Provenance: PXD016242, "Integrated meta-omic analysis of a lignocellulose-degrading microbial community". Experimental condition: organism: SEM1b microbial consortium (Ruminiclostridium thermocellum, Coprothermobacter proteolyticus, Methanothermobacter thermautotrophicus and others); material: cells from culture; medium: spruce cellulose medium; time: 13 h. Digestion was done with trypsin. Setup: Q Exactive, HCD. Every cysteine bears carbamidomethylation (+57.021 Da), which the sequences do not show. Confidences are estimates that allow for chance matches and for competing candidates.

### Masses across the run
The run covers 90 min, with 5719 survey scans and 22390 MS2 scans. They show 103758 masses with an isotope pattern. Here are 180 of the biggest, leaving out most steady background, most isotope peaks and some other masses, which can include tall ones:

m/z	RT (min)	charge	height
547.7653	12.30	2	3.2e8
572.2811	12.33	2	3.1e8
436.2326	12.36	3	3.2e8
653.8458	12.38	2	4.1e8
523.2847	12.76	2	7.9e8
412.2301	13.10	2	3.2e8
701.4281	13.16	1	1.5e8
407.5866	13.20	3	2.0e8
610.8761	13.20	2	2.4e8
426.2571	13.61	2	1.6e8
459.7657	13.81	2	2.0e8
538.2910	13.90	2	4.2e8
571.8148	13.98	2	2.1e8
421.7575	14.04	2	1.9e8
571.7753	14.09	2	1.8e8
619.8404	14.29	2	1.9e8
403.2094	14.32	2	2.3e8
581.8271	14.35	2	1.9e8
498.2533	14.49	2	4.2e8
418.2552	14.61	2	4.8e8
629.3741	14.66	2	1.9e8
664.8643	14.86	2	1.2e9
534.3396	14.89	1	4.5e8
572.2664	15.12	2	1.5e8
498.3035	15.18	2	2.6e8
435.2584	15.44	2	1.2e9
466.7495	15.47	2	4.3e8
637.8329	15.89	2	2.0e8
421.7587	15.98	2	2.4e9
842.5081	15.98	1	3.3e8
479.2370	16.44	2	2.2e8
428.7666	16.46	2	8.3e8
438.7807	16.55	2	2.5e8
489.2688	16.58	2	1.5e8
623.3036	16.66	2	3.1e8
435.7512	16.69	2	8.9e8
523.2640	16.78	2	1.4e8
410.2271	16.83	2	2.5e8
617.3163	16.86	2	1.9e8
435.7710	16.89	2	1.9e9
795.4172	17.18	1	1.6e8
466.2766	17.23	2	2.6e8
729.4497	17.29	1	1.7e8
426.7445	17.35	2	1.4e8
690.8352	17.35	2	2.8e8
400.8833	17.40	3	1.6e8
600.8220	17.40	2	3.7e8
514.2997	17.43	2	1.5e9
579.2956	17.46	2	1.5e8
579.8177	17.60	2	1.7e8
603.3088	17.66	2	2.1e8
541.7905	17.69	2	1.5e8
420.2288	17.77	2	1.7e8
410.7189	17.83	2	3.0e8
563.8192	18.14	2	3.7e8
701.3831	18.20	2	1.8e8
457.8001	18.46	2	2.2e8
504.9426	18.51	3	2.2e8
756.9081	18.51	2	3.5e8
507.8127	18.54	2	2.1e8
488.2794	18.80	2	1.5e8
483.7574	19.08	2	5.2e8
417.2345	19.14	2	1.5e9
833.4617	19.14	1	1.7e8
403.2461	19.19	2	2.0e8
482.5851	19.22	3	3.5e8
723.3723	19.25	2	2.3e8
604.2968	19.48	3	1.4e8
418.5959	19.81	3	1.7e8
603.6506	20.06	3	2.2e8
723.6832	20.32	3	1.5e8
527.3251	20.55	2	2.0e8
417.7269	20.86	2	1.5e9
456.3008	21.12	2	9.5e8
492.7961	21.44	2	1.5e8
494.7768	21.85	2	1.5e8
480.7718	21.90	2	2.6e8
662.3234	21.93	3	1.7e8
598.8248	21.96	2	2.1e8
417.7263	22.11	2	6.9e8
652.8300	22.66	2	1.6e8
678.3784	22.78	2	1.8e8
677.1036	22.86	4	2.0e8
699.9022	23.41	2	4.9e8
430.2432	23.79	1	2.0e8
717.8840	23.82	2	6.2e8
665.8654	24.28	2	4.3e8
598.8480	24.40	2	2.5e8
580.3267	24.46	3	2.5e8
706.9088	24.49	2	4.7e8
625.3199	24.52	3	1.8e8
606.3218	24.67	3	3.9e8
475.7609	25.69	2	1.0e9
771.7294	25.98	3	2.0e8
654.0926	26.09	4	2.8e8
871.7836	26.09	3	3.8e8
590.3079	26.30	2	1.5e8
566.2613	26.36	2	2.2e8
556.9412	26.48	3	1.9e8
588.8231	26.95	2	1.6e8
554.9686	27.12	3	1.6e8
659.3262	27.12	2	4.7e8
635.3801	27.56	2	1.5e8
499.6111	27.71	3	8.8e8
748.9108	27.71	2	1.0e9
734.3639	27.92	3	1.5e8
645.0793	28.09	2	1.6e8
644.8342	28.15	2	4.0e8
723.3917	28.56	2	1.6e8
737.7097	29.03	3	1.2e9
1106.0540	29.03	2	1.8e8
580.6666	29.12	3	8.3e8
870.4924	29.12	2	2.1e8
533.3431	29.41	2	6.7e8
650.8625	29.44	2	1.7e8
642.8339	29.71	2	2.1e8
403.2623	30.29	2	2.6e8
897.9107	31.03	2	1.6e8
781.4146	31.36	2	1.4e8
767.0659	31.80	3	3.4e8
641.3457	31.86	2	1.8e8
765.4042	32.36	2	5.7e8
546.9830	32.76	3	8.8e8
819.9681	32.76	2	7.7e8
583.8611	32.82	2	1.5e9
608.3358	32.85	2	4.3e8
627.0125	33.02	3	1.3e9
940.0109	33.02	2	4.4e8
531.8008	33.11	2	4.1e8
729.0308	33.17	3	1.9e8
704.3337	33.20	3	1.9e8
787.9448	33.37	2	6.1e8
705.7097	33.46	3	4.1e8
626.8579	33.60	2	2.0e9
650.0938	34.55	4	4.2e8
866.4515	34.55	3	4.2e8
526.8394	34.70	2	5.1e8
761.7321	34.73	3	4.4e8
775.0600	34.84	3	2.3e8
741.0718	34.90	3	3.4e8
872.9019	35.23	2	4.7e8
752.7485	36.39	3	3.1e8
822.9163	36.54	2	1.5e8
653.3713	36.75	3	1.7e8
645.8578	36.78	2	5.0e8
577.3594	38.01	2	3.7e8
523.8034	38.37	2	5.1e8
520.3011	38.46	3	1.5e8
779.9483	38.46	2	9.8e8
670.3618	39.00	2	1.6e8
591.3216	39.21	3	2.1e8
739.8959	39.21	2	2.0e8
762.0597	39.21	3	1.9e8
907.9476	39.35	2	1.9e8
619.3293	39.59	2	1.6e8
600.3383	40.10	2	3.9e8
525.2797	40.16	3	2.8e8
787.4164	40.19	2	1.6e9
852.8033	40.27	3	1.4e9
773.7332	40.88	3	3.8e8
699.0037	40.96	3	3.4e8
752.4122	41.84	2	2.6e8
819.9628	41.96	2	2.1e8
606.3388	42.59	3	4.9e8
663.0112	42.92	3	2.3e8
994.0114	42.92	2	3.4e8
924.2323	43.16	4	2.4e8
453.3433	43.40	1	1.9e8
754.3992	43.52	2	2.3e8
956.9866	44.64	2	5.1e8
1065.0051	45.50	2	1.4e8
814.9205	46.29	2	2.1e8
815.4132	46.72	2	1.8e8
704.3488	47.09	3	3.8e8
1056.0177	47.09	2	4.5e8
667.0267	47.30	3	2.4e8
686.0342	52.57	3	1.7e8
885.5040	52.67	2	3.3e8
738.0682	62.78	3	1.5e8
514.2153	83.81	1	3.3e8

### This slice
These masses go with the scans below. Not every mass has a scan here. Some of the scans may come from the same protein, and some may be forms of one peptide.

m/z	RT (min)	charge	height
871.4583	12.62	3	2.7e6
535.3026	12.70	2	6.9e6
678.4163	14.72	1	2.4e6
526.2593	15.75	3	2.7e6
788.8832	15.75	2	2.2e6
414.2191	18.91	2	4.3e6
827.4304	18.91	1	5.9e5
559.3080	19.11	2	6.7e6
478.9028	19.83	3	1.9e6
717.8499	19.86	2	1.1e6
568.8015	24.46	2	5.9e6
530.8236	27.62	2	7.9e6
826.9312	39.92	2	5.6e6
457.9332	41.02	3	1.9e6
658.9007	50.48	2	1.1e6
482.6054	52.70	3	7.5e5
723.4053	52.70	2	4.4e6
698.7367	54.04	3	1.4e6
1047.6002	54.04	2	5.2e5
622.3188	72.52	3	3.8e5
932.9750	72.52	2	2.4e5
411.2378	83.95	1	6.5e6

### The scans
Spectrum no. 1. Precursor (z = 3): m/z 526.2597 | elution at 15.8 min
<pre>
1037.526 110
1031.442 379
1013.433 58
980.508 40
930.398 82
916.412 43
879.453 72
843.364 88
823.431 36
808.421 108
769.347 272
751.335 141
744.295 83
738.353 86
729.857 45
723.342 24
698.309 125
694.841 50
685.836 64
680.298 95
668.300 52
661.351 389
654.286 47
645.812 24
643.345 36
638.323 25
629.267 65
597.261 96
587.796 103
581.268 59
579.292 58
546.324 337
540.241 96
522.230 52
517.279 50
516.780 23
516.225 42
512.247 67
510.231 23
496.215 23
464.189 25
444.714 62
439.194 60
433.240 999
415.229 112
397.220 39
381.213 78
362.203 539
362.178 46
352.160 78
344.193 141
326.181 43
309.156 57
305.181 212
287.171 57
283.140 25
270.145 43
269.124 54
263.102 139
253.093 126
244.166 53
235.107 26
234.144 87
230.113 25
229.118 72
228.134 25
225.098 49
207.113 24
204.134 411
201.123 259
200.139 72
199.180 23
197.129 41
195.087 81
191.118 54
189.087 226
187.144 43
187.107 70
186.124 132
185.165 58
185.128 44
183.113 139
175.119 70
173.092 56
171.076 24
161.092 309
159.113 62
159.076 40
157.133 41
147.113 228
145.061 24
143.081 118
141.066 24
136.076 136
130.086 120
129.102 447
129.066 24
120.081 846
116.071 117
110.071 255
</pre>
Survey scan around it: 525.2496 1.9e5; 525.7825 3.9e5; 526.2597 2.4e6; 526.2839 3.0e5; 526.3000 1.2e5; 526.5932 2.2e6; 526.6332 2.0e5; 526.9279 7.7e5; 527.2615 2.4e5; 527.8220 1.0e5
Best hit: TSVDHGTAFDIAGTGK [99%]
Protein: 4-hydroxythreonine-4-phosphate dehydrogenase (Cthe_0928, A3DDY3, Acetivibrio thermocellus)
Peak identities:
* 147.113 = y1 +K
* 204.134 = y2 +G
* 305.181 = y3 +T
* 362.203 = y4 +G
* 433.240 = y5 +A
* 546.324 = y6 +I
* 661.351 = y7 +D
* 808.421 = y8 +F
* 879.453 = y9 +A
* 980.508 = y10 +T
* 1037.526 = y11 +G
* 587.796 = y12(2+) +H
* 694.841 = y14(2+) +VD
* 738.353 = y15(2+) +S
* 189.087 = b2 +TS
* 540.241 = b5 +VDH
* 597.261 = b6 +G
* 698.309 = b7 +T
* 769.347 = b8 +A
* 916.412 = b9 +F
* 1031.442 = b10 +D
* 516.225 = b10(2+)
* 129.102 = y1-H2O
* 130.086 = y1-NH3
* 186.124 = y2-H2O
* 187.107 = y2-NH3
* 287.171 = y3-H2O
* 344.193 = y4-H2O
* 173.092 = y4-NH3(2+)
* 415.229 = y5-H2O
* 643.345 = y7-H2O
* 685.836 = y14-H2O(2+)
* 171.076 = b2-H2O
* 270.145 = b3-H2O
* 522.230 = b5-H2O
* 680.298 = b7-H2O
* 751.335 = b8-H2O
* 1013.433 = b10-H2O
* 161.092 = a2
* 512.247 = a5
* 129.066 = internal AG
* 141.066 = internal GT-H2O
* 157.133 = internal IA-CO
* 159.076 = internal GT
* 185.128 = internal IA
* 195.087 = internal HG
* 201.123 = internal DI-CO
* 225.098 = internal DH-CO
* 229.118 = internal DI
* 230.113 = internal GTA
* 235.107 = internal FD-CO
* 253.093 = internal DH
* 263.102 = internal FD
* 352.160 = internal VDH
* 439.194 = internal SVDH
* 110.071 = Imm-H
* 120.081 = Imm-F

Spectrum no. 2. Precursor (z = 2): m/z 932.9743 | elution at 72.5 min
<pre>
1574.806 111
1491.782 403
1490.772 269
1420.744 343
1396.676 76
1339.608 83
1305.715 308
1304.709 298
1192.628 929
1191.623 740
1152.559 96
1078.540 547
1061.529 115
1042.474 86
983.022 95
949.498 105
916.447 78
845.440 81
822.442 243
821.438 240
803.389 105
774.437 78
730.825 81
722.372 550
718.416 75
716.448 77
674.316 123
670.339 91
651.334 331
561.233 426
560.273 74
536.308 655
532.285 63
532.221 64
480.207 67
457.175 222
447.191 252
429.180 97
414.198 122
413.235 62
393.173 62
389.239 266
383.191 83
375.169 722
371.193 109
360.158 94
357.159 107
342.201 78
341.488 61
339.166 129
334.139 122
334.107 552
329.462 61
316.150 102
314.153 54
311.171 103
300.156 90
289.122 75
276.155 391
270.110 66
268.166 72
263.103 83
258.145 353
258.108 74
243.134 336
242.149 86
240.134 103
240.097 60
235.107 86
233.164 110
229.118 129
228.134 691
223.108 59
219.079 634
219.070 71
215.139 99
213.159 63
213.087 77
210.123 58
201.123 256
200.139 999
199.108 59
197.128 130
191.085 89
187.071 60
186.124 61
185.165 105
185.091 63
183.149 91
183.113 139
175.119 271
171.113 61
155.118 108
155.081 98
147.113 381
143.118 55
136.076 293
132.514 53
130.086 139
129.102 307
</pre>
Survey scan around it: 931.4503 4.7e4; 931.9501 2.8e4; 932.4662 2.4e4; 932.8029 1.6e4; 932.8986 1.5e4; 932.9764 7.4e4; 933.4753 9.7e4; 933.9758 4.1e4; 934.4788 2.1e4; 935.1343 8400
Best hit: NLM[+15.9949]ADILEQVADFLEK [99%]
Protein: Fatty acid/phospholipid synthesis protein PlsX (plsX1, B5Y749, Coprothermobacter proteolyticus)
Peak identities:
* 147.113 = y1 +K
* 276.155 = y2 +E
* 389.239 = y3 +L
* 536.308 = y4 +F
* 651.334 = y5 +D
* 722.372 = y6 +A
* 821.438 = y7 +V
* 949.498 = y8 +Q
* 1078.540 = y9 +E
* 1191.623 = y10 +L
* 1304.709 = y11 +I
* 1490.772 = y13 +AD
* 228.134 = b2 +NL
* 375.169 = b3 +M[+15.9949]
* 561.233 = b5 +AD
* 674.316 = b6 +I
* 916.447 = b8 +LE
* 129.102 = y1-H2O
* 130.086 = y1-NH3
* 258.145 = y2-H2O
* 210.123 = b2-H2O
* 311.171 = b3-CH4SO
* 357.159 = b3-H2O
* 429.180 = b4-NH3
* 200.139 = a2
* 143.118 = internal VA-CO
* 171.113 = internal VA
* 187.071 = internal AD
* 191.085 = internal M[+15.9949]A-CO
* 201.123 = internal DI-CO
* 215.139 = internal LE-CO
* 219.079 = internal M[+15.9949]A
* 229.118 = internal DI
* 235.107 = internal DF-CO
* 240.097 = internal EQ-H2O
* 243.134 = internal LE
* 258.108 = internal EQ
* 263.103 = internal DF
* 300.156 = internal ADI
* 334.107 = internal M[+15.9949]AD
* 334.139 = internal ADF
* 342.201 = internal DIL
* 371.193 = internal LEQ
* 414.198 = internal QVAD
* 447.191 = internal LM[+15.9949]AD
* 822.442 = y7 M+1
* 1192.628 = y10 M+1
* 1305.715 = y11 M+1
* 1491.782 = y13 M+1

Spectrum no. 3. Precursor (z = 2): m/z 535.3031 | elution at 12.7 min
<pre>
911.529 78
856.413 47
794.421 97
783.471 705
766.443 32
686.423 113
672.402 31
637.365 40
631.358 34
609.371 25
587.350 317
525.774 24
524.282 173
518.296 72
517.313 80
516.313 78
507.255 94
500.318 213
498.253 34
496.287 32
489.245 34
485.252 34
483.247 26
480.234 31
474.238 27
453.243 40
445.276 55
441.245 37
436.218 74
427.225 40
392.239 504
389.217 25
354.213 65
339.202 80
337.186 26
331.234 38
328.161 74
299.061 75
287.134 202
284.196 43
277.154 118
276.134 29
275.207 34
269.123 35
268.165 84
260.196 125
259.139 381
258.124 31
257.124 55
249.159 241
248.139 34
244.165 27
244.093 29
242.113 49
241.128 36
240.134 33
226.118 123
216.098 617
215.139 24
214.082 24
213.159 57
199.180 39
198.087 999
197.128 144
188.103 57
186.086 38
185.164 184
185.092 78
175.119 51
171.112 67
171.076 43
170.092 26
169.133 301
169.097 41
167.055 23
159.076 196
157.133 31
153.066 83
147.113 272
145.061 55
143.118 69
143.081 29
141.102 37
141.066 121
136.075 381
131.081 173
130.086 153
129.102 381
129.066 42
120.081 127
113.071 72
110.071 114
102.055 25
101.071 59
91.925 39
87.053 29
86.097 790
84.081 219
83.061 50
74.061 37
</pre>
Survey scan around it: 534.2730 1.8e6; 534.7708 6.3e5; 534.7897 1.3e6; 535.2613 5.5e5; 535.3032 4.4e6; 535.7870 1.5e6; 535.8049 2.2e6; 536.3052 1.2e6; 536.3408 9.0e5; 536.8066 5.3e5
Best hit: ASGAPVAANAIK [99%]
Protein: Fatty acid/phospholipid synthesis protein PlsX (plsX1, B5Y749, Coprothermobacter proteolyticus)
Peak identities:
* 147.113 = y1 +K
* 260.196 = y2 +I
* 331.234 = y3 +A
* 445.276 = y4 +N
* 516.313 = y5 +A
* 587.350 = y6 +A
* 686.423 = y7 +V
* 783.471 = y8 +P
* 392.239 = y8(2+)
* 911.529 = y10 +GA
* 159.076 = b2 +AS
* 216.098 = b3 +G
* 287.134 = b4 +A
* 129.102 = y1-H2O
* 130.086 = y1-NH3
* 766.443 = y8-NH3
* 141.066 = b2-H2O
* 198.087 = b3-H2O
* 269.123 = b4-H2O
* 131.081 = a2
* 188.103 = a3
* 259.139 = a4
* 101.071 = internal GA-CO
* 129.066 = internal GA
* 141.102 = internal AP-CO
* 143.081 = internal AA
* 143.118 = internal VA-CO
* 145.061 = internal SG
* 169.097 = internal AP
* 169.133 = internal PV-CO
* 171.112 = internal VA
* 186.086 = internal AN
* 197.128 = internal PV
* 226.118 = internal GAP
* 257.124 = internal AAN
* 268.165 = internal APV
* 328.161 = internal AANA
* 339.202 = internal APVA
* 453.243 = internal PVAAN
* 524.282 = internal PVAANA
* 84.081 = Imm-K-NH3
* 86.097 = Imm-L/I

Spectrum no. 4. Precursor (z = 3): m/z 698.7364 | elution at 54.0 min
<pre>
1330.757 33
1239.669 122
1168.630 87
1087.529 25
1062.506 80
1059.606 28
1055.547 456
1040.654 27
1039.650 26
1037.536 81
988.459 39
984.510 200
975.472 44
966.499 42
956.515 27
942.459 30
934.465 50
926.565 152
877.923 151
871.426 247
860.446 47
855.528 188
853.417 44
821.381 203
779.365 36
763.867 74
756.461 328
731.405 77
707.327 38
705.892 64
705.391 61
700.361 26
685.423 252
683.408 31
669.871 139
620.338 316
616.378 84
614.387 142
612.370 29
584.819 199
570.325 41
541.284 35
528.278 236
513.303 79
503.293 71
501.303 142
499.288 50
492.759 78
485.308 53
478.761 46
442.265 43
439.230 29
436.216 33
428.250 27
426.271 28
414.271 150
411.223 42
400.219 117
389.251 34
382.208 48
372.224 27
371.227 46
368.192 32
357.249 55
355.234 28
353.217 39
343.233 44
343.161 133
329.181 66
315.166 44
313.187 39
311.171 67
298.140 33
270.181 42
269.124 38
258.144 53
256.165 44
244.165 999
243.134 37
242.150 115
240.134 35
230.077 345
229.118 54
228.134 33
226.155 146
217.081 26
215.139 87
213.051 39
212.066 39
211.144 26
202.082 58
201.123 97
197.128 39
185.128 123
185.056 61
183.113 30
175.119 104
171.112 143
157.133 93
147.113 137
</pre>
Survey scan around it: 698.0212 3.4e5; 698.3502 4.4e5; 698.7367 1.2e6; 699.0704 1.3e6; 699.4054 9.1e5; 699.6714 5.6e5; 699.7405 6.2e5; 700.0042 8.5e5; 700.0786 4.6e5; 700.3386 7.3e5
Best hit: IGVTGGSQGGGLALAVAALSGIPK [99%]
Protein: Cephalosporin-C deacetylase (Cthe_3063, A3DJY0, Acetivibrio thermocellus)
Peak identities:
* 147.113 = y1 +K
* 244.165 = y2 +P
* 357.249 = y3 +I
* 414.271 = y4 +G
* 501.303 = y5 +S
* 614.387 = y6 +L
* 685.423 = y7 +A
* 756.461 = y8 +A
* 855.528 = y9 +V
* 926.565 = y10 +A
* 1039.650 = y11 +L
* 171.112 = b2 +IG
* 270.181 = b3 +V
* 371.227 = b4 +T
* 428.250 = b5 +G
* 700.361 = b8 +GSQ
* 871.426 = b11 +GGG
* 984.510 = b12 +L
* 1055.547 = b13 +A
* 1168.630 = b14 +L
* 1239.669 = b15 +A
* 226.155 = y2-H2O
* 242.150 = y5-H2O(2+)
* 353.217 = b4-H2O
* 853.417 = b11-H2O
* 966.499 = b12-H2O
* 1037.536 = b13-H2O
* 343.233 = a4
* 956.515 = a12
* 157.133 = internal LA-CO
* 183.113 = internal VT-H2O
* 185.128 = internal LA
* 201.123 = internal VT
* 202.082 = internal GGS
* 211.144 = internal IP
* 228.134 = internal GGL
* 240.134 = internal GVT-H2O
* 256.165 = internal ALA
* 258.144 = internal GVT
* 313.187 = internal AVAA
* 315.166 = internal GVTG
* 329.181 = internal ALSG
* 355.234 = internal GLAL
* 1040.654 = y11 M+1

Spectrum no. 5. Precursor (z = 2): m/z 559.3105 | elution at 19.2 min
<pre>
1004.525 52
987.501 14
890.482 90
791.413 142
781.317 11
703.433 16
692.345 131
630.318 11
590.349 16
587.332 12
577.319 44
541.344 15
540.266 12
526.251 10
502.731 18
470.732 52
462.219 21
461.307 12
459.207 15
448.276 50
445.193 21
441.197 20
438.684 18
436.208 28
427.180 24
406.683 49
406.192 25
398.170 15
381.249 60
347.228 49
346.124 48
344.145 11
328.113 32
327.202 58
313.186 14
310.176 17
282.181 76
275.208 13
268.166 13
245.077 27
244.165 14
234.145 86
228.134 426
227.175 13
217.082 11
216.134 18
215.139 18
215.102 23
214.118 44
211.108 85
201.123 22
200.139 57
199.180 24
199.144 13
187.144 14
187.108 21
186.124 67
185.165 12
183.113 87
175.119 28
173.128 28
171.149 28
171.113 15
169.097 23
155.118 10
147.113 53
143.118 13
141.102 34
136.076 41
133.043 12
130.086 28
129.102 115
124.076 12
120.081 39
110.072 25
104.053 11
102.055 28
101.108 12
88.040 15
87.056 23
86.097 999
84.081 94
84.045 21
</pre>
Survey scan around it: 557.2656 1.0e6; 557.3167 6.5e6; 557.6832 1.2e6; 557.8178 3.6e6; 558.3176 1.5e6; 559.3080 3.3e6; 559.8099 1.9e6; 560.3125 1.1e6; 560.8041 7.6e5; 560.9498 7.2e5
Best hit: INVVDETLSK [99%]
Protein: 4-hydroxythreonine-4-phosphate dehydrogenase (Cthe_0928, A3DDY3, Acetivibrio thermocellus)
Peak identities:
* 147.113 = y1 +K
* 234.145 = y2 +S
* 347.228 = y3 +L
* 448.276 = y4 +T
* 577.319 = y5 +E
* 692.345 = y6 +D
* 791.413 = y7 +V
* 890.482 = y8 +V
* 1004.525 = y9 +N
* 228.134 = b2 +IN
* 327.202 = b3 +V
* 129.102 = y1-H2O
* 130.086 = y1-NH3
* 216.134 = y2-H2O
* 987.501 = y9-NH3
* 211.108 = b2-NH3
* 310.176 = b3-NH3
* 200.139 = a2
* 171.149 = internal VV-CO
* 173.128 = internal LS-CO
* 183.113 = internal LS-H2O
* 186.124 = internal NV-CO
* 187.108 = internal VD-CO
* 187.144 = internal TL-CO
* 199.144 = internal VV
* 201.123 = internal LS
* 214.118 = internal NV
* 215.102 = internal VD
* 215.139 = internal TL
* 217.082 = internal DE-CO
* 245.077 = internal DE
* 313.186 = internal NVV
* 328.113 = internal DET-H2O
* 344.145 = internal VDE
* 346.124 = internal DET
* 445.193 = internal VDET
* 459.207 = internal DETL
* 84.045 = Imm-E-H2O
* 84.081 = Imm-K-NH3
* 86.097 = Imm-L/I
* 87.056 = Imm-N
* 88.040 = Imm-D
* 101.108 = Imm-K
* 102.055 = Imm-E

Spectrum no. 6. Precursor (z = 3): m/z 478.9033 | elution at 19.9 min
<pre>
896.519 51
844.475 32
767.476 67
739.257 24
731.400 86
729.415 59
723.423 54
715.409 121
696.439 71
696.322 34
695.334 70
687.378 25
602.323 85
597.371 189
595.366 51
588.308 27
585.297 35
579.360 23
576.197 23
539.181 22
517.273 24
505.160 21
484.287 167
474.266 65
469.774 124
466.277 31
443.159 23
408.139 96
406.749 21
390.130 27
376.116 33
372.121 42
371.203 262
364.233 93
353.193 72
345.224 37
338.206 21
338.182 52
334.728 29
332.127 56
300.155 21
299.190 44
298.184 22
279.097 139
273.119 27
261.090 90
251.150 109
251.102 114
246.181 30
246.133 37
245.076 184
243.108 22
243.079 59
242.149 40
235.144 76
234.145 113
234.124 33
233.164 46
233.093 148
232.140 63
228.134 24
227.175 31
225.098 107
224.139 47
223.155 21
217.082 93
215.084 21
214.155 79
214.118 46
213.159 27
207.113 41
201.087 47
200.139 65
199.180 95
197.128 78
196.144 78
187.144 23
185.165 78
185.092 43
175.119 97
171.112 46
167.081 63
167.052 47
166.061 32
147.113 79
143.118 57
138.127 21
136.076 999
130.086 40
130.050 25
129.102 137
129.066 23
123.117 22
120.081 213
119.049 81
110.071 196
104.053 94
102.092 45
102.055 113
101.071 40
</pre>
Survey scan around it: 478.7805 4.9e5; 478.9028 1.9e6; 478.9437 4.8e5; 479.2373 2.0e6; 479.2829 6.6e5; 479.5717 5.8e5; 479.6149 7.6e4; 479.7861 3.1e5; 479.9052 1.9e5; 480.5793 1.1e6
Best hit: YDEMEAVIIHSK [99%]
Protein: Putative oxidoreductase (yulF, K7RZV4, Tepidanaerobacter acetatoxydans)
Peak identities:
* 147.113 = y1 +K
* 234.145 = y2 +S
* 371.203 = y3 +H
* 484.287 = y4 +I
* 597.371 = y5 +I
* 299.190 = y5(2+)
* 696.439 = y6 +V
* 767.476 = y7 +A
* 896.519 = y8 +E
* 279.097 = b2 +YD
* 408.139 = b3 +E
* 539.181 = b4 +M
* 739.257 = b6 +EA
* 129.102 = y1-H2O
* 130.086 = y1-NH3
* 353.193 = y3-H2O
* 466.277 = y4-H2O
* 579.360 = y5-H2O
* 261.090 = b2-H2O
* 390.130 = b3-H2O
* 251.102 = a2
* 143.118 = internal AV-CO
* 171.112 = internal AV
* 185.165 = internal VI-CO
* 199.180 = internal II-CO
* 201.087 = internal EA
* 213.159 = internal VI
* 217.082 = internal DE-CO
* 223.155 = internal IH-CO
* 225.098 = internal HS
* 227.175 = internal II
* 245.076 = internal DE
* 251.150 = internal IH
* 300.155 = internal EAV
* 332.127 = internal MEA
* 338.182 = internal IHS
* 364.233 = internal IIH
* 376.116 = internal DEM
* 505.160 = internal DEME
* 102.055 = Imm-E
* 104.053 = Imm-M
* 110.071 = Imm-H
* 136.076 = Imm-Y

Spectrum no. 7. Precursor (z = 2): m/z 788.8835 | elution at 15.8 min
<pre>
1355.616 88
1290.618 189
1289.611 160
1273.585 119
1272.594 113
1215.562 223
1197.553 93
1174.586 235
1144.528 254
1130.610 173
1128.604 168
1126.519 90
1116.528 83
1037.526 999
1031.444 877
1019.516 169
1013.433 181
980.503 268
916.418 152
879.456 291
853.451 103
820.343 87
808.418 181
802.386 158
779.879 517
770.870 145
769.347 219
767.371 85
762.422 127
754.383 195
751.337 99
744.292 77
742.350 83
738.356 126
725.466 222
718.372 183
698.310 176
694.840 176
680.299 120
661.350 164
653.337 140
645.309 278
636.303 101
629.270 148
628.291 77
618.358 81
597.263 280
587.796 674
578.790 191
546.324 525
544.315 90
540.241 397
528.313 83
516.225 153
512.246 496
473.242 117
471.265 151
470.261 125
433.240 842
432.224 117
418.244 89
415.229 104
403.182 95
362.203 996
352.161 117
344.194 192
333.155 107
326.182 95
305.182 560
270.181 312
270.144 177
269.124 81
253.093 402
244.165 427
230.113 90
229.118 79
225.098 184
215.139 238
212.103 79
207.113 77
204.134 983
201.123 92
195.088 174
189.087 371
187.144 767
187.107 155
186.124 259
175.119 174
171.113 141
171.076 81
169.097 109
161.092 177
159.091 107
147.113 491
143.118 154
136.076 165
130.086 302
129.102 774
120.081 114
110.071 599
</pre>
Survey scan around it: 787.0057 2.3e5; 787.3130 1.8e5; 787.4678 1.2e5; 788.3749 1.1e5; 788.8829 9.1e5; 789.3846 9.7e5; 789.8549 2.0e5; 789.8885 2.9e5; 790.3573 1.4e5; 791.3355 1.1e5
The same neutral mass as scan 1, at another charge and at about the same time. The peaks in common include scan 1's y7, y8, y9, y10, y11, y12(2+), y14(2+) and y15(2+).
Best hit: TSVDHGTAFDIAGTGK [99%]
Protein: 4-hydroxythreonine-4-phosphate dehydrogenase (Cthe_0928, A3DDY3, Acetivibrio thermocellus)
Peak identities:
* 147.113 = y1 +K
* 204.134 = y2 +G
* 305.182 = y3 +T
* 362.203 = y4 +G
* 433.240 = y5 +A
* 546.324 = y6 +I
* 661.350 = y7 +D
* 808.418 = y8 +F
* 879.456 = y9 +A
* 980.503 = y10 +T
* 1037.526 = y11 +G
* 1174.586 = y12 +H
* 587.796 = y12(2+)
* 1289.611 = y13 +D
* 645.309 = y13(2+)
* 694.840 = y14(2+) +V
* 738.356 = y15(2+) +S
* 189.087 = b2 +TS
* 403.182 = b4 +VD
* 540.241 = b5 +H
* 597.263 = b6 +G
* 698.310 = b7 +T
* 769.347 = b8 +A
* 916.418 = b9 +F
* 1031.444 = b10 +D
* 516.225 = b10(2+)
* 1144.528 = b11 +I
* 1215.562 = b12 +A
* 1272.594 = b13 +G
* 129.102 = y1-H2O
* 130.086 = y1-NH3
* 186.124 = y2-H2O
* 187.107 = y2-NH3
* 344.194 = y4-H2O
* 415.229 = y5-H2O
* 528.313 = y6-H2O
* 1019.516 = y11-H2O
* 578.790 = y12-H2O(2+)
* 636.303 = y13-H2O(2+)
* 171.076 = b2-H2O
* 270.144 = b3-H2O
* 680.299 = b7-H2O
* 751.337 = b8-H2O
* 1013.433 = b10-H2O
* 1126.519 = b11-H2O
* 1197.553 = b12-H2O
* 1355.616 = b14-H2O
* 161.092 = a2
* 512.246 = a5
* 1116.528 = a11
* 779.879 = prec-H2O(2+)
* 195.088 = internal HG
* 201.123 = internal DI-CO
* 212.103 = internal GTA-H2O
* 225.098 = internal DH-CO
* 229.118 = internal DI
* 230.113 = internal GTA
* 253.093 = internal DH
* 352.161 = internal VDH
* 110.071 = Imm-H
* 120.081 = Imm-F
* 1290.618 = y13 M+1

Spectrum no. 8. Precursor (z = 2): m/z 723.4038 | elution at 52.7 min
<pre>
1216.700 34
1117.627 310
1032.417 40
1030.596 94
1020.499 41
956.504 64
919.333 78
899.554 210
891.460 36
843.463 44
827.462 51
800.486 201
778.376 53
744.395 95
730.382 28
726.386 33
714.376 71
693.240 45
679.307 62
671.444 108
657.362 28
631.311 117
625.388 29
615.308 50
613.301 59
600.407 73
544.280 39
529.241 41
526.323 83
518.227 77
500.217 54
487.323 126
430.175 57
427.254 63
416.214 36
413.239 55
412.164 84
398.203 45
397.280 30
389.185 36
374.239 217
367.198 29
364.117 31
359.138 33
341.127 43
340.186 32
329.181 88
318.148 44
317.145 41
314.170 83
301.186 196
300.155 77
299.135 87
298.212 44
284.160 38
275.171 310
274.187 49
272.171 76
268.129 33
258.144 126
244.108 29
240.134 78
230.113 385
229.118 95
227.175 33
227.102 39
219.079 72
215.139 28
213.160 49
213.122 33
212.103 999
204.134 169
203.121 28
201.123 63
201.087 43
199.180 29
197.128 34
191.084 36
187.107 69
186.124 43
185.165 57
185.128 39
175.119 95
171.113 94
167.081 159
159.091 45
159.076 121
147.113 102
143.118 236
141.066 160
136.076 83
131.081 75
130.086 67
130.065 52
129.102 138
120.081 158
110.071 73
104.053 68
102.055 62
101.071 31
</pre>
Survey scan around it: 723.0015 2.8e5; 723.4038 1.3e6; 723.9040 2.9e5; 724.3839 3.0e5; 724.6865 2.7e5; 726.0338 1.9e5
Best hit: ASAVSMVEALLVAGK [99%]
Protein: 4-hydroxythreonine-4-phosphate dehydrogenase (Cthe_0928, A3DDY3, Acetivibrio thermocellus)
Peak identities:
* 147.113 = y1 +K
* 204.134 = y2 +G
* 275.171 = y3 +A
* 374.239 = y4 +V
* 487.323 = y5 +L
* 600.407 = y6 +L
* 671.444 = y7 +A
* 800.486 = y8 +E
* 899.554 = y9 +V
* 1030.596 = y10 +M
* 1117.627 = y11 +S
* 1216.700 = y12 +V
* 159.076 = b2 +AS
* 230.113 = b3 +A
* 329.181 = b4 +V
* 416.214 = b5 +S
* 129.102 = y1-H2O
* 130.086 = y1-NH3
* 186.124 = y2-H2O
* 187.107 = y2-NH3
* 258.144 = y3-NH3
* 141.066 = b2-H2O
* 212.103 = b3-H2O
* 398.203 = b5-H2O
* 529.241 = b6-H2O
* 131.081 = a2
* 301.186 = a4
* 143.118 = internal AV-CO
* 171.113 = internal AV
* 185.128 = internal AL
* 185.165 = internal LV-CO
* 191.084 = internal SM-CO
* 199.180 = internal LL-CO
* 201.087 = internal EA
* 201.123 = internal VE-CO
* 213.160 = internal LV
* 219.079 = internal SM
* 227.175 = internal LL
* 229.118 = internal VE
* 298.212 = internal ALL
* 300.155 = internal VEA
* 314.170 = internal EAL
* 318.148 = internal VSM
* 389.185 = internal AVSM
* 397.280 = internal ALLV
* 413.239 = internal VEAL
* 427.254 = internal EALL
* 102.055 = Imm-E
* 104.053 = Imm-M

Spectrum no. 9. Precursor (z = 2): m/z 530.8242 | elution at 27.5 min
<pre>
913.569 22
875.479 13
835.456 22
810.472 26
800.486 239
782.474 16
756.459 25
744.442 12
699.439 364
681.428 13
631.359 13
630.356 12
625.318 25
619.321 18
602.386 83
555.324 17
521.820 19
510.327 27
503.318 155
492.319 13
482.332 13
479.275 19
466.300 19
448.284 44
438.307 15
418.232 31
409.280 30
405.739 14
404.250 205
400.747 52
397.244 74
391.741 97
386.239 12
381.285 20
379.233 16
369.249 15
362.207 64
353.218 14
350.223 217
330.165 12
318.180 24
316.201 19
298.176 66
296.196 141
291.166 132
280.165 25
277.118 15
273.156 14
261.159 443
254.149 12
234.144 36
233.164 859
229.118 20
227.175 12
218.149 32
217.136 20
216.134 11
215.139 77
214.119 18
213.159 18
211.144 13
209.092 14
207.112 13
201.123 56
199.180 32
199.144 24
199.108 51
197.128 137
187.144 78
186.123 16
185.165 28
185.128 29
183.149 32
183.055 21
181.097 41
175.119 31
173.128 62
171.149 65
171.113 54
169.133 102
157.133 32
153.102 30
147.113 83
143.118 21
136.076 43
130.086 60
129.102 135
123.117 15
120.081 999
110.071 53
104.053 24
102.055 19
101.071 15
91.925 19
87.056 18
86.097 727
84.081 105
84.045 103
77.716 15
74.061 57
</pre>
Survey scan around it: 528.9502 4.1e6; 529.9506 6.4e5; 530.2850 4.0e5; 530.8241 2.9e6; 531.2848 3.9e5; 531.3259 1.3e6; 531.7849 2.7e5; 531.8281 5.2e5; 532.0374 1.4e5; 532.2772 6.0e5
Best hit: FLTPVVIGSK [99%]
Protein: 4-hydroxythreonine-4-phosphate dehydrogenase (Cthe_0928, A3DDY3, Acetivibrio thermocellus)
Peak identities:
* 147.113 = y1 +K
* 234.144 = y2 +S
* 291.166 = y3 +G
* 404.250 = y4 +I
* 503.318 = y5 +V
* 602.386 = y6 +V
* 699.439 = y7 +P
* 350.223 = y7(2+)
* 800.486 = y8 +T
* 400.747 = y8(2+)
* 913.569 = y9 +L
* 261.159 = b2 +FL
* 362.207 = b3 +T
* 129.102 = y1-H2O
* 130.086 = y1-NH3
* 216.134 = y2-H2O
* 273.156 = y3-H2O
* 386.239 = y4-H2O
* 681.428 = y7-H2O
* 782.474 = y8-H2O
* 391.741 = y8-H2O(2+)
* 448.284 = y9-H2O(2+)
* 233.164 = a2
* 521.820 = prec-H2O(2+)
* 143.118 = internal IG-CO
* 169.133 = internal PV-CO
* 171.113 = internal IG
* 171.149 = internal VV-CO
* 181.097 = internal TP-H2O
* 185.165 = internal VI-CO
* 187.144 = internal LT-CO
* 197.128 = internal PV
* 199.108 = internal TP
* 199.144 = internal VV
* 213.159 = internal VI
* 215.139 = internal LT
* 280.165 = internal TPV-H2O
* 296.196 = internal PVV
* 298.176 = internal TPV
* 369.249 = internal VVIG
* 397.244 = internal TPVV
* 409.280 = internal PVVI
* 466.300 = internal PVVIG
* 74.061 = Imm-T
* 84.081 = Imm-K-NH3
* 86.097 = Imm-L/I
* 120.081 = Imm-F

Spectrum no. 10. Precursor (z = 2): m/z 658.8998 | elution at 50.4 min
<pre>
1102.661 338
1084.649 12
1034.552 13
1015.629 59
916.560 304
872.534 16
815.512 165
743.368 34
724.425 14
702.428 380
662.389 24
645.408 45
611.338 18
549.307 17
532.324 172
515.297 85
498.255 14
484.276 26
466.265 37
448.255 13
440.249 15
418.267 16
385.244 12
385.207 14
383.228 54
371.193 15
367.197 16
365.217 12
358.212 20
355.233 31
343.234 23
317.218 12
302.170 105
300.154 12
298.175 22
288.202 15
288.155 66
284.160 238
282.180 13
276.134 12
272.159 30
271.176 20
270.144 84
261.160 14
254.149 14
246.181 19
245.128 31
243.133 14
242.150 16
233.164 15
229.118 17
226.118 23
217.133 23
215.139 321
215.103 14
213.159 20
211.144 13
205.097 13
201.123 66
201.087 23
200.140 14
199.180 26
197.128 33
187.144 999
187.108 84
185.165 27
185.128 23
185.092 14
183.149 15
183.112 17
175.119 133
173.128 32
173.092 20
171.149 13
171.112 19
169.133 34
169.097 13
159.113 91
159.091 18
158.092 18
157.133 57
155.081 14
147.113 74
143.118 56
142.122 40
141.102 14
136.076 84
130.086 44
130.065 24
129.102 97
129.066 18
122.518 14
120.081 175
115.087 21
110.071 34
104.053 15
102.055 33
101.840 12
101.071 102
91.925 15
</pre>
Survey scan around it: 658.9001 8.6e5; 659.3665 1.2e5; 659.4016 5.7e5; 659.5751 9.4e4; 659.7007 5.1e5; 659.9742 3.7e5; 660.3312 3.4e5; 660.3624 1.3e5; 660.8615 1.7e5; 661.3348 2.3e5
Best hit: TISVTIGLPFLR [99%]
Protein: 4-hydroxythreonine-4-phosphate dehydrogenase (Cthe_0928, A3DDY3, Acetivibrio thermocellus)
Peak identities:
* 175.119 = y1 +R
* 288.202 = y2 +L
* 532.324 = y4 +PF
* 645.408 = y5 +L
* 702.428 = y6 +G
* 815.512 = y7 +I
* 916.560 = y8 +T
* 1015.629 = y9 +V
* 1102.661 = y10 +S
* 215.139 = b2 +TI
* 302.170 = b3 +S
* 158.092 = y1-NH3
* 271.176 = y2-NH3
* 515.297 = y4-NH3
* 1084.649 = y10-H2O
* 197.128 = b2-H2O
* 284.160 = b3-H2O
* 383.228 = b4-H2O
* 484.276 = b5-H2O
* 187.144 = a2
* 143.118 = internal IG-CO
* 159.113 = internal SV-CO
* 169.097 = internal SV-H2O
* 171.112 = internal IG
* 173.128 = internal IS-CO
* 183.112 = internal IS-H2O
* 183.149 = internal LP-CO
* 187.108 = internal SV
* 201.123 = internal IS
* 211.144 = internal LP
* 217.133 = internal PF-CO
* 233.164 = internal FL-CO
* 245.128 = internal PF
* 254.149 = internal TIG-H2O
* 261.160 = internal FL
* 270.144 = internal SVT-H2O
* 272.159 = internal TIG
* 288.155 = internal SVT
* 358.212 = internal LPF
* 385.244 = internal TIGL
* 120.081 = Imm-F

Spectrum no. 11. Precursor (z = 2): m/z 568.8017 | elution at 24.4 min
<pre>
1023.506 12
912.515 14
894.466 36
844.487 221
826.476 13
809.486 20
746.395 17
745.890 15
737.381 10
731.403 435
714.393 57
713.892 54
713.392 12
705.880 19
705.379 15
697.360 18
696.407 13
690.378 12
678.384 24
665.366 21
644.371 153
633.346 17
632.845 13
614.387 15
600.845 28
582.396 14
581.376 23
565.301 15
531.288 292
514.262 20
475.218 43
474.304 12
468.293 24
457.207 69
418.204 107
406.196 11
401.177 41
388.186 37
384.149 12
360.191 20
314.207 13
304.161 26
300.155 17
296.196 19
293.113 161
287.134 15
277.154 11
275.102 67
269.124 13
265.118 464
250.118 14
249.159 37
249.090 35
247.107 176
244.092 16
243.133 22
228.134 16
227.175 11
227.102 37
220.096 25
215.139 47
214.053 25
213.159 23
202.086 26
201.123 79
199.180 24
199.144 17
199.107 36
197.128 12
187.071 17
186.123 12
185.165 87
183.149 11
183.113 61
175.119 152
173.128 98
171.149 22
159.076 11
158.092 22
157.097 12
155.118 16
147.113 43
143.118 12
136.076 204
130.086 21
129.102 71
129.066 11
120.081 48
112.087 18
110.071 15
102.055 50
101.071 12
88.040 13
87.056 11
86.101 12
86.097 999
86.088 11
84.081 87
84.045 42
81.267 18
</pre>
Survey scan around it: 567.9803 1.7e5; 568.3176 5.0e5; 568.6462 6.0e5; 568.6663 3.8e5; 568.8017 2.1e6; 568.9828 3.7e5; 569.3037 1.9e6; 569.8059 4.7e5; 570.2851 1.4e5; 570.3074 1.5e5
Best hit: EYLSINIER [40%]; EYLSNIIER [35%]
Peak identities for the first candidate:
* 175.119 = y1 +R
* 304.161 = y2 +E
* 531.288 = y4 +NI
* 644.371 = y5 +I
* 731.403 = y6 +S
* 844.487 = y7 +L
* 293.113 = b2 +EY
* 406.196 = b3 +L
* 158.092 = y1-NH3
* 287.134 = y2-NH3
* 514.262 = y4-NH3
* 713.392 = y6-H2O
* 826.476 = y7-H2O
* 275.102 = b2-H2O
* 388.186 = b3-H2O
* 475.218 = b4-H2O
* 102.055 = a1
* 265.118 = a2
* 173.128 = internal LS-CO
* 183.113 = internal LS-H2O
* 201.123 = internal LS
* 228.134 = internal IN
* 249.159 = internal YL-CO
* 277.154 = internal YL
* 296.196 = internal LSI-H2O
* 314.207 = internal LSI
* 84.045 = Imm-E-H2O
* 86.097 = Imm-L/I
* 87.056 = Imm-N
* 112.087 = Imm-R-NH3
* 136.076 = Imm-Y
Likely also present: IEGFTDSVIR/2 at m/z 568.80, with b2 243.133, b3 300.155, y4 474.304, y6 690.378, y8 894.466, y9 1023.506

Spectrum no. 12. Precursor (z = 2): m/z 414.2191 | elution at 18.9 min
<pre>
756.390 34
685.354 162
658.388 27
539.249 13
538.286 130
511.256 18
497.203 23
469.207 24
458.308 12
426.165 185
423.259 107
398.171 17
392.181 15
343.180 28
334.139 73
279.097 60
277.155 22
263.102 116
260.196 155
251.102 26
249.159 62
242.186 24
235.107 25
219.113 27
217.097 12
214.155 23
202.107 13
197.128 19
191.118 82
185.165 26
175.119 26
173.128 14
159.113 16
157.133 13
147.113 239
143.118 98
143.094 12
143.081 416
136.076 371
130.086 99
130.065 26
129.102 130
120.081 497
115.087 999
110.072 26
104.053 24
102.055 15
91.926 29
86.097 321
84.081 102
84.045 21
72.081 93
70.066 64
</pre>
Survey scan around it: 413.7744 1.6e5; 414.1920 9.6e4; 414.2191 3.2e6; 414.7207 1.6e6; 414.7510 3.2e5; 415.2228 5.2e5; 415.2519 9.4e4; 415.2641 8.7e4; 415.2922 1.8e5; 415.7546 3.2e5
Best hit: AAFDYIK [99%]
Protein: 4-hydroxythreonine-4-phosphate dehydrogenase (Cthe_0928, A3DDY3, Acetivibrio thermocellus)
Peak identities:
* 147.113 = y1 +K
* 260.196 = y2 +I
* 423.259 = y3 +Y
* 538.286 = y4 +D
* 685.354 = y5 +F
* 343.180 = y5(2+)
* 756.390 = y6 +A
* 143.081 = b2 +AA
* 129.102 = y1-H2O
* 130.086 = y1-NH3
* 242.186 = y2-H2O
* 115.087 = a2
* 191.118 = internal AF-CO
* 219.113 = internal AF
* 235.107 = internal FD-CO
* 249.159 = internal YI-CO
* 251.102 = internal DY-CO
* 263.102 = internal FD
* 277.155 = internal YI
* 279.097 = internal DY
* 334.139 = internal AFD
* 392.181 = internal DYI
* 426.165 = internal FDY
* 497.203 = internal AFDY
* 539.249 = internal FDYI
* 84.081 = Imm-K-NH3
* 86.097 = Imm-L/I
* 120.081 = Imm-F
* 136.076 = Imm-Y

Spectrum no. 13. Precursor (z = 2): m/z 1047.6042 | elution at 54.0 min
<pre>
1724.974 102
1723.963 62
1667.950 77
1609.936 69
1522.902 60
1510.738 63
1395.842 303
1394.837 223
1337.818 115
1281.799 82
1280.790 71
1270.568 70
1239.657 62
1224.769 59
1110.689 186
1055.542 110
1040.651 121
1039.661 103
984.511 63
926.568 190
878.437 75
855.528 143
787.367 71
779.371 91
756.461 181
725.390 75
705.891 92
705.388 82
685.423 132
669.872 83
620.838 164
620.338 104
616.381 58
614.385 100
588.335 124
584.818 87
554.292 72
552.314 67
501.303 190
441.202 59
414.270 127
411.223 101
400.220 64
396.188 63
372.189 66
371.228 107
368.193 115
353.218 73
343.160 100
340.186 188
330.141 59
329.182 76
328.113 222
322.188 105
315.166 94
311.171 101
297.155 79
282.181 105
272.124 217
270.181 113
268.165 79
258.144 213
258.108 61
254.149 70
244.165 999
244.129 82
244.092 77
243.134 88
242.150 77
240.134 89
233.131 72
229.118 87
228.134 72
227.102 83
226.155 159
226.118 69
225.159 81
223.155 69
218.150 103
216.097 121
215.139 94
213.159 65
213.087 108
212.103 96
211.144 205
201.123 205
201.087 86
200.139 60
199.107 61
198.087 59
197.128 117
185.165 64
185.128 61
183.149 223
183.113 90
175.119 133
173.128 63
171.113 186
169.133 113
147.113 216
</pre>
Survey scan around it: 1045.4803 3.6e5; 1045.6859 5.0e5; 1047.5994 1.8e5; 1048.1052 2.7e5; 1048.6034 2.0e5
Same neutral mass as scan 4, in a different charge state and at about the same time. Shared peaks include that scan's y4, y5, y6, y7, y8, y9, y10 and y11.
Best hit: IGVTGGSQGGGLALAVAALSGIPK [99%]
Protein: Cephalosporin-C deacetylase (Cthe_3063, A3DJY0, Acetivibrio thermocellus)
Peak identities:
* 147.113 = y1 +K
* 244.165 = y2 +P
* 414.270 = y4 +GI
* 501.303 = y5 +S
* 614.385 = y6 +L
* 685.423 = y7 +A
* 756.461 = y8 +A
* 855.528 = y9 +V
* 926.568 = y10 +A
* 1039.661 = y11 +L
* 1110.689 = y12 +A
* 1280.790 = y14 +GL
* 1337.818 = y15 +G
* 1394.837 = y16 +G
* 1522.902 = y17 +Q
* 1609.936 = y18 +S
* 1723.963 = y20 +GG
* 171.113 = b2 +IG
* 270.181 = b3 +V
* 371.228 = b4 +T
* 984.511 = b12
* 1055.542 = b13 +A
* 1239.657 = b15 +LA
* 226.155 = y2-H2O
* 353.218 = b4-H2O
* 554.292 = b7-H2O
* 198.087 = internal TGG-H2O
* 216.097 = internal TGG
* 228.134 = internal GGL
* 240.134 = internal GVT-H2O
* 242.150 = internal GLA
* 258.144 = internal GVT
* 268.165 = internal GIP
* 315.166 = internal GVTG
* 329.182 = internal ALSG
* 330.141 = internal GGSQ
* 1281.799 = y14 M+1
* 1395.842 = y16 M+1
* 1724.974 = y20 M+1

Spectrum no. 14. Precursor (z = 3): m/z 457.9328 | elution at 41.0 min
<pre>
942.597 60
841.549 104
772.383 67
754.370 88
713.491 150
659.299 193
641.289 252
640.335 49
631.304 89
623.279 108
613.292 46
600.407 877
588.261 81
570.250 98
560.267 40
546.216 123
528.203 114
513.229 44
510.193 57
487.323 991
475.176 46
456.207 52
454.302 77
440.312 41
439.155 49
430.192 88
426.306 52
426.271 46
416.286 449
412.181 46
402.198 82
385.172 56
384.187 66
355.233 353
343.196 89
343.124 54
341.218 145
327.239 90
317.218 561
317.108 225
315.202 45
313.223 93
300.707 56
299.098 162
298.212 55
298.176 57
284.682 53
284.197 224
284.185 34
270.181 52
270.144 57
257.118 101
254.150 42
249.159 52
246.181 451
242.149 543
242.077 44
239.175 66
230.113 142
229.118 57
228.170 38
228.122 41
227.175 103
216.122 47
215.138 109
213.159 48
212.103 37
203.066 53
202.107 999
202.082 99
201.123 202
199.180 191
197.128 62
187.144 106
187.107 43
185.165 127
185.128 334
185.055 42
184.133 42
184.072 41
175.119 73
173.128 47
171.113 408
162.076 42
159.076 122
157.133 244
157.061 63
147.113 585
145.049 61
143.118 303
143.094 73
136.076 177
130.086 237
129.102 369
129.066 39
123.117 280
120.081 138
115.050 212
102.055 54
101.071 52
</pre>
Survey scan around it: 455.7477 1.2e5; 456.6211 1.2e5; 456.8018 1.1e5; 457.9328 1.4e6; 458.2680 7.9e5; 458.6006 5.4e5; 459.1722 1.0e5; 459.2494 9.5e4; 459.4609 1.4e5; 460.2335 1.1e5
Best hit: unidentified

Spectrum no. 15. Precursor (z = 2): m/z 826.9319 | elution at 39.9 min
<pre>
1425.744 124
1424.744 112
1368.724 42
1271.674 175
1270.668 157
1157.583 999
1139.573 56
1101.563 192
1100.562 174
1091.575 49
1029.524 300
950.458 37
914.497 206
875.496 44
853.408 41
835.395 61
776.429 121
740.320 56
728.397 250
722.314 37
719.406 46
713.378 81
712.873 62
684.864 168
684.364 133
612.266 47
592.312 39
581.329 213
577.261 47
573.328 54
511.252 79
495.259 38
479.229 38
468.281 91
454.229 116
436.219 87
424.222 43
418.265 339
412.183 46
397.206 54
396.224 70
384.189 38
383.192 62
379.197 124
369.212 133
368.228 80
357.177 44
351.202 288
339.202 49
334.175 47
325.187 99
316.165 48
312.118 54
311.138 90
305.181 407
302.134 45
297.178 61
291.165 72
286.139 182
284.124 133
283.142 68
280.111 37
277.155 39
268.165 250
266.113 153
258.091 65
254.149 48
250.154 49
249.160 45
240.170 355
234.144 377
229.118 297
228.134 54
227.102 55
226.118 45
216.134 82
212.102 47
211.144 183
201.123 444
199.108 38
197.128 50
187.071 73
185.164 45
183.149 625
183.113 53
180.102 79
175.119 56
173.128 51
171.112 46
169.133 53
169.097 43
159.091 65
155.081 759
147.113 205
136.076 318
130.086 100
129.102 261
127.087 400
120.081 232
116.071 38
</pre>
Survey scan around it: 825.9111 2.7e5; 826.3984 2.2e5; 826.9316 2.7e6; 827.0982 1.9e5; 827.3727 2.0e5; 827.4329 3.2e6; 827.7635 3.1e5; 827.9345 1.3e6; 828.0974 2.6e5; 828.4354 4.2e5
Best hit: VEGPIGADSVFYLASK [99%]
Protein: 4-hydroxythreonine-4-phosphate dehydrogenase (Cthe_0928, A3DDY3, Acetivibrio thermocellus)
Peak identities:
* 147.113 = y1 +K
* 234.144 = y2 +S
* 305.181 = y3 +A
* 418.265 = y4 +L
* 581.329 = y5 +Y
* 728.397 = y6 +F
* 914.497 = y8 +SV
* 1029.524 = y9 +D
* 1100.562 = y10 +A
* 1157.583 = y11 +G
* 1270.668 = y12 +I
* 684.364 = y13(2+) +P
* 1424.744 = y14 +G
* 712.873 = y14(2+)
* 229.118 = b2 +VE
* 286.139 = b3 +G
* 383.192 = b4 +P
* 129.102 = y1-H2O
* 130.086 = y1-NH3
* 216.134 = y2-H2O
* 1139.573 = y11-H2O
* 201.123 = a2
* 127.087 = internal GP-CO
* 155.081 = internal GP
* 171.112 = internal IG
* 183.149 = internal PI-CO
* 187.071 = internal EG
* 211.144 = internal PI
* 249.160 = internal YL-CO
* 266.113 = internal EGP-H2O
* 268.165 = internal GPI
* 277.155 = internal YL
* 283.142 = internal FY-CO
* 284.124 = internal EGP
* 302.134 = internal DSV
* 311.138 = internal FY
* 316.165 = internal SVF-H2O
* 325.187 = internal GPIG
* 334.175 = internal SVF
* 339.202 = internal PIGA
* 357.177 = internal IGAD
* 397.206 = internal EGPI
* 424.222 = internal FYL
* 454.229 = internal PIGAD
* 495.259 = internal FYLA
* 120.081 = Imm-F
* 136.076 = Imm-Y
* 684.864 = y13(2+) M+1
* 713.378 = y14(2+) M+1
* 1101.563 = y10 M+1
* 1271.674 = y12 M+1
* 1425.744 = y14 M+1

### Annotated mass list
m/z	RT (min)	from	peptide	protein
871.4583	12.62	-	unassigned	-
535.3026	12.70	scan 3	ASGAPVAANAIK	plsX1
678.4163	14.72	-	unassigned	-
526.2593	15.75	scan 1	TSVDHGTAFDIAGTGK	4-hydroxythreonine-4-phosphate dehydrogenase (A3DDY3)
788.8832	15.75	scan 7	TSVDHGTAFDIAGTGK	4-hydroxythreonine-4-phosphate dehydrogenase (A3DDY3)
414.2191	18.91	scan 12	AAFDYIK	4-hydroxythreonine-4-phosphate dehydrogenase (A3DDY3)
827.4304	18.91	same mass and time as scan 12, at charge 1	AAFDYIK	4-hydroxythreonine-4-phosphate dehydrogenase (A3DDY3)
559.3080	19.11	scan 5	INVVDETLSK	4-hydroxythreonine-4-phosphate dehydrogenase (A3DDY3)
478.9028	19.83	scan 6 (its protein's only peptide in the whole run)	YDEMEAVIIHSK	yulF (rests on one peptide)
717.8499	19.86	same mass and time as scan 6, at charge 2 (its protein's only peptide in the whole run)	YDEMEAVIIHSK	yulF (rests on one peptide)
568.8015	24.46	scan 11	EYLSINIER (only a guess)	-
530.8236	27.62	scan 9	FLTPVVIGSK	4-hydroxythreonine-4-phosphate dehydrogenase (A3DDY3)
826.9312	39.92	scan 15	VEGPIGADSVFYLASK	4-hydroxythreonine-4-phosphate dehydrogenase (A3DDY3)
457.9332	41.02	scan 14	unassigned	-
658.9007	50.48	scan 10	TISVTIGLPFLR	4-hydroxythreonine-4-phosphate dehydrogenase (A3DDY3)
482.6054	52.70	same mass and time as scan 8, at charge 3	ASAVSMVEALLVAGK	4-hydroxythreonine-4-phosphate dehydrogenase (A3DDY3)
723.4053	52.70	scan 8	ASAVSMVEALLVAGK	4-hydroxythreonine-4-phosphate dehydrogenase (A3DDY3)
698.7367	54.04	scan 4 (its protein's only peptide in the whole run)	IGVTGGSQGGGLALAVAALSGIPK	Cephalosporin-C deacetylase (A3DJY0) (rests on one peptide)
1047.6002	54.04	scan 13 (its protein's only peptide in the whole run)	IGVTGGSQGGGLALAVAALSGIPK	Cephalosporin-C deacetylase (A3DJY0) (rests on one peptide)
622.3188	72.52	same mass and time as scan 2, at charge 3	NLM[+15.9949]ADILEQVADFLEK	plsX1
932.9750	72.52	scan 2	NLM[+15.9949]ADILEQVADFLEK	plsX1
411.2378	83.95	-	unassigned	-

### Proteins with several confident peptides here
- Scans 1, 5, 7, 8, 9, 10, 12 and 15: 7 peptides of 4-hydroxythreonine-4-phosphate dehydrogenase (Cthe_0928, A3DDY3, Acetivibrio thermocellus). These scans cover residues 33-42, 58-67, 100-106, 243-258 and 284-326 of its 340 residues.
- Scans 2 and 3: 2 peptides of Fatty acid/phospholipid synthesis protein PlsX (plsX1, B5Y749, Coprothermobacter proteolyticus). These scans cover residues 4-19 and 260-271 of its 379 residues.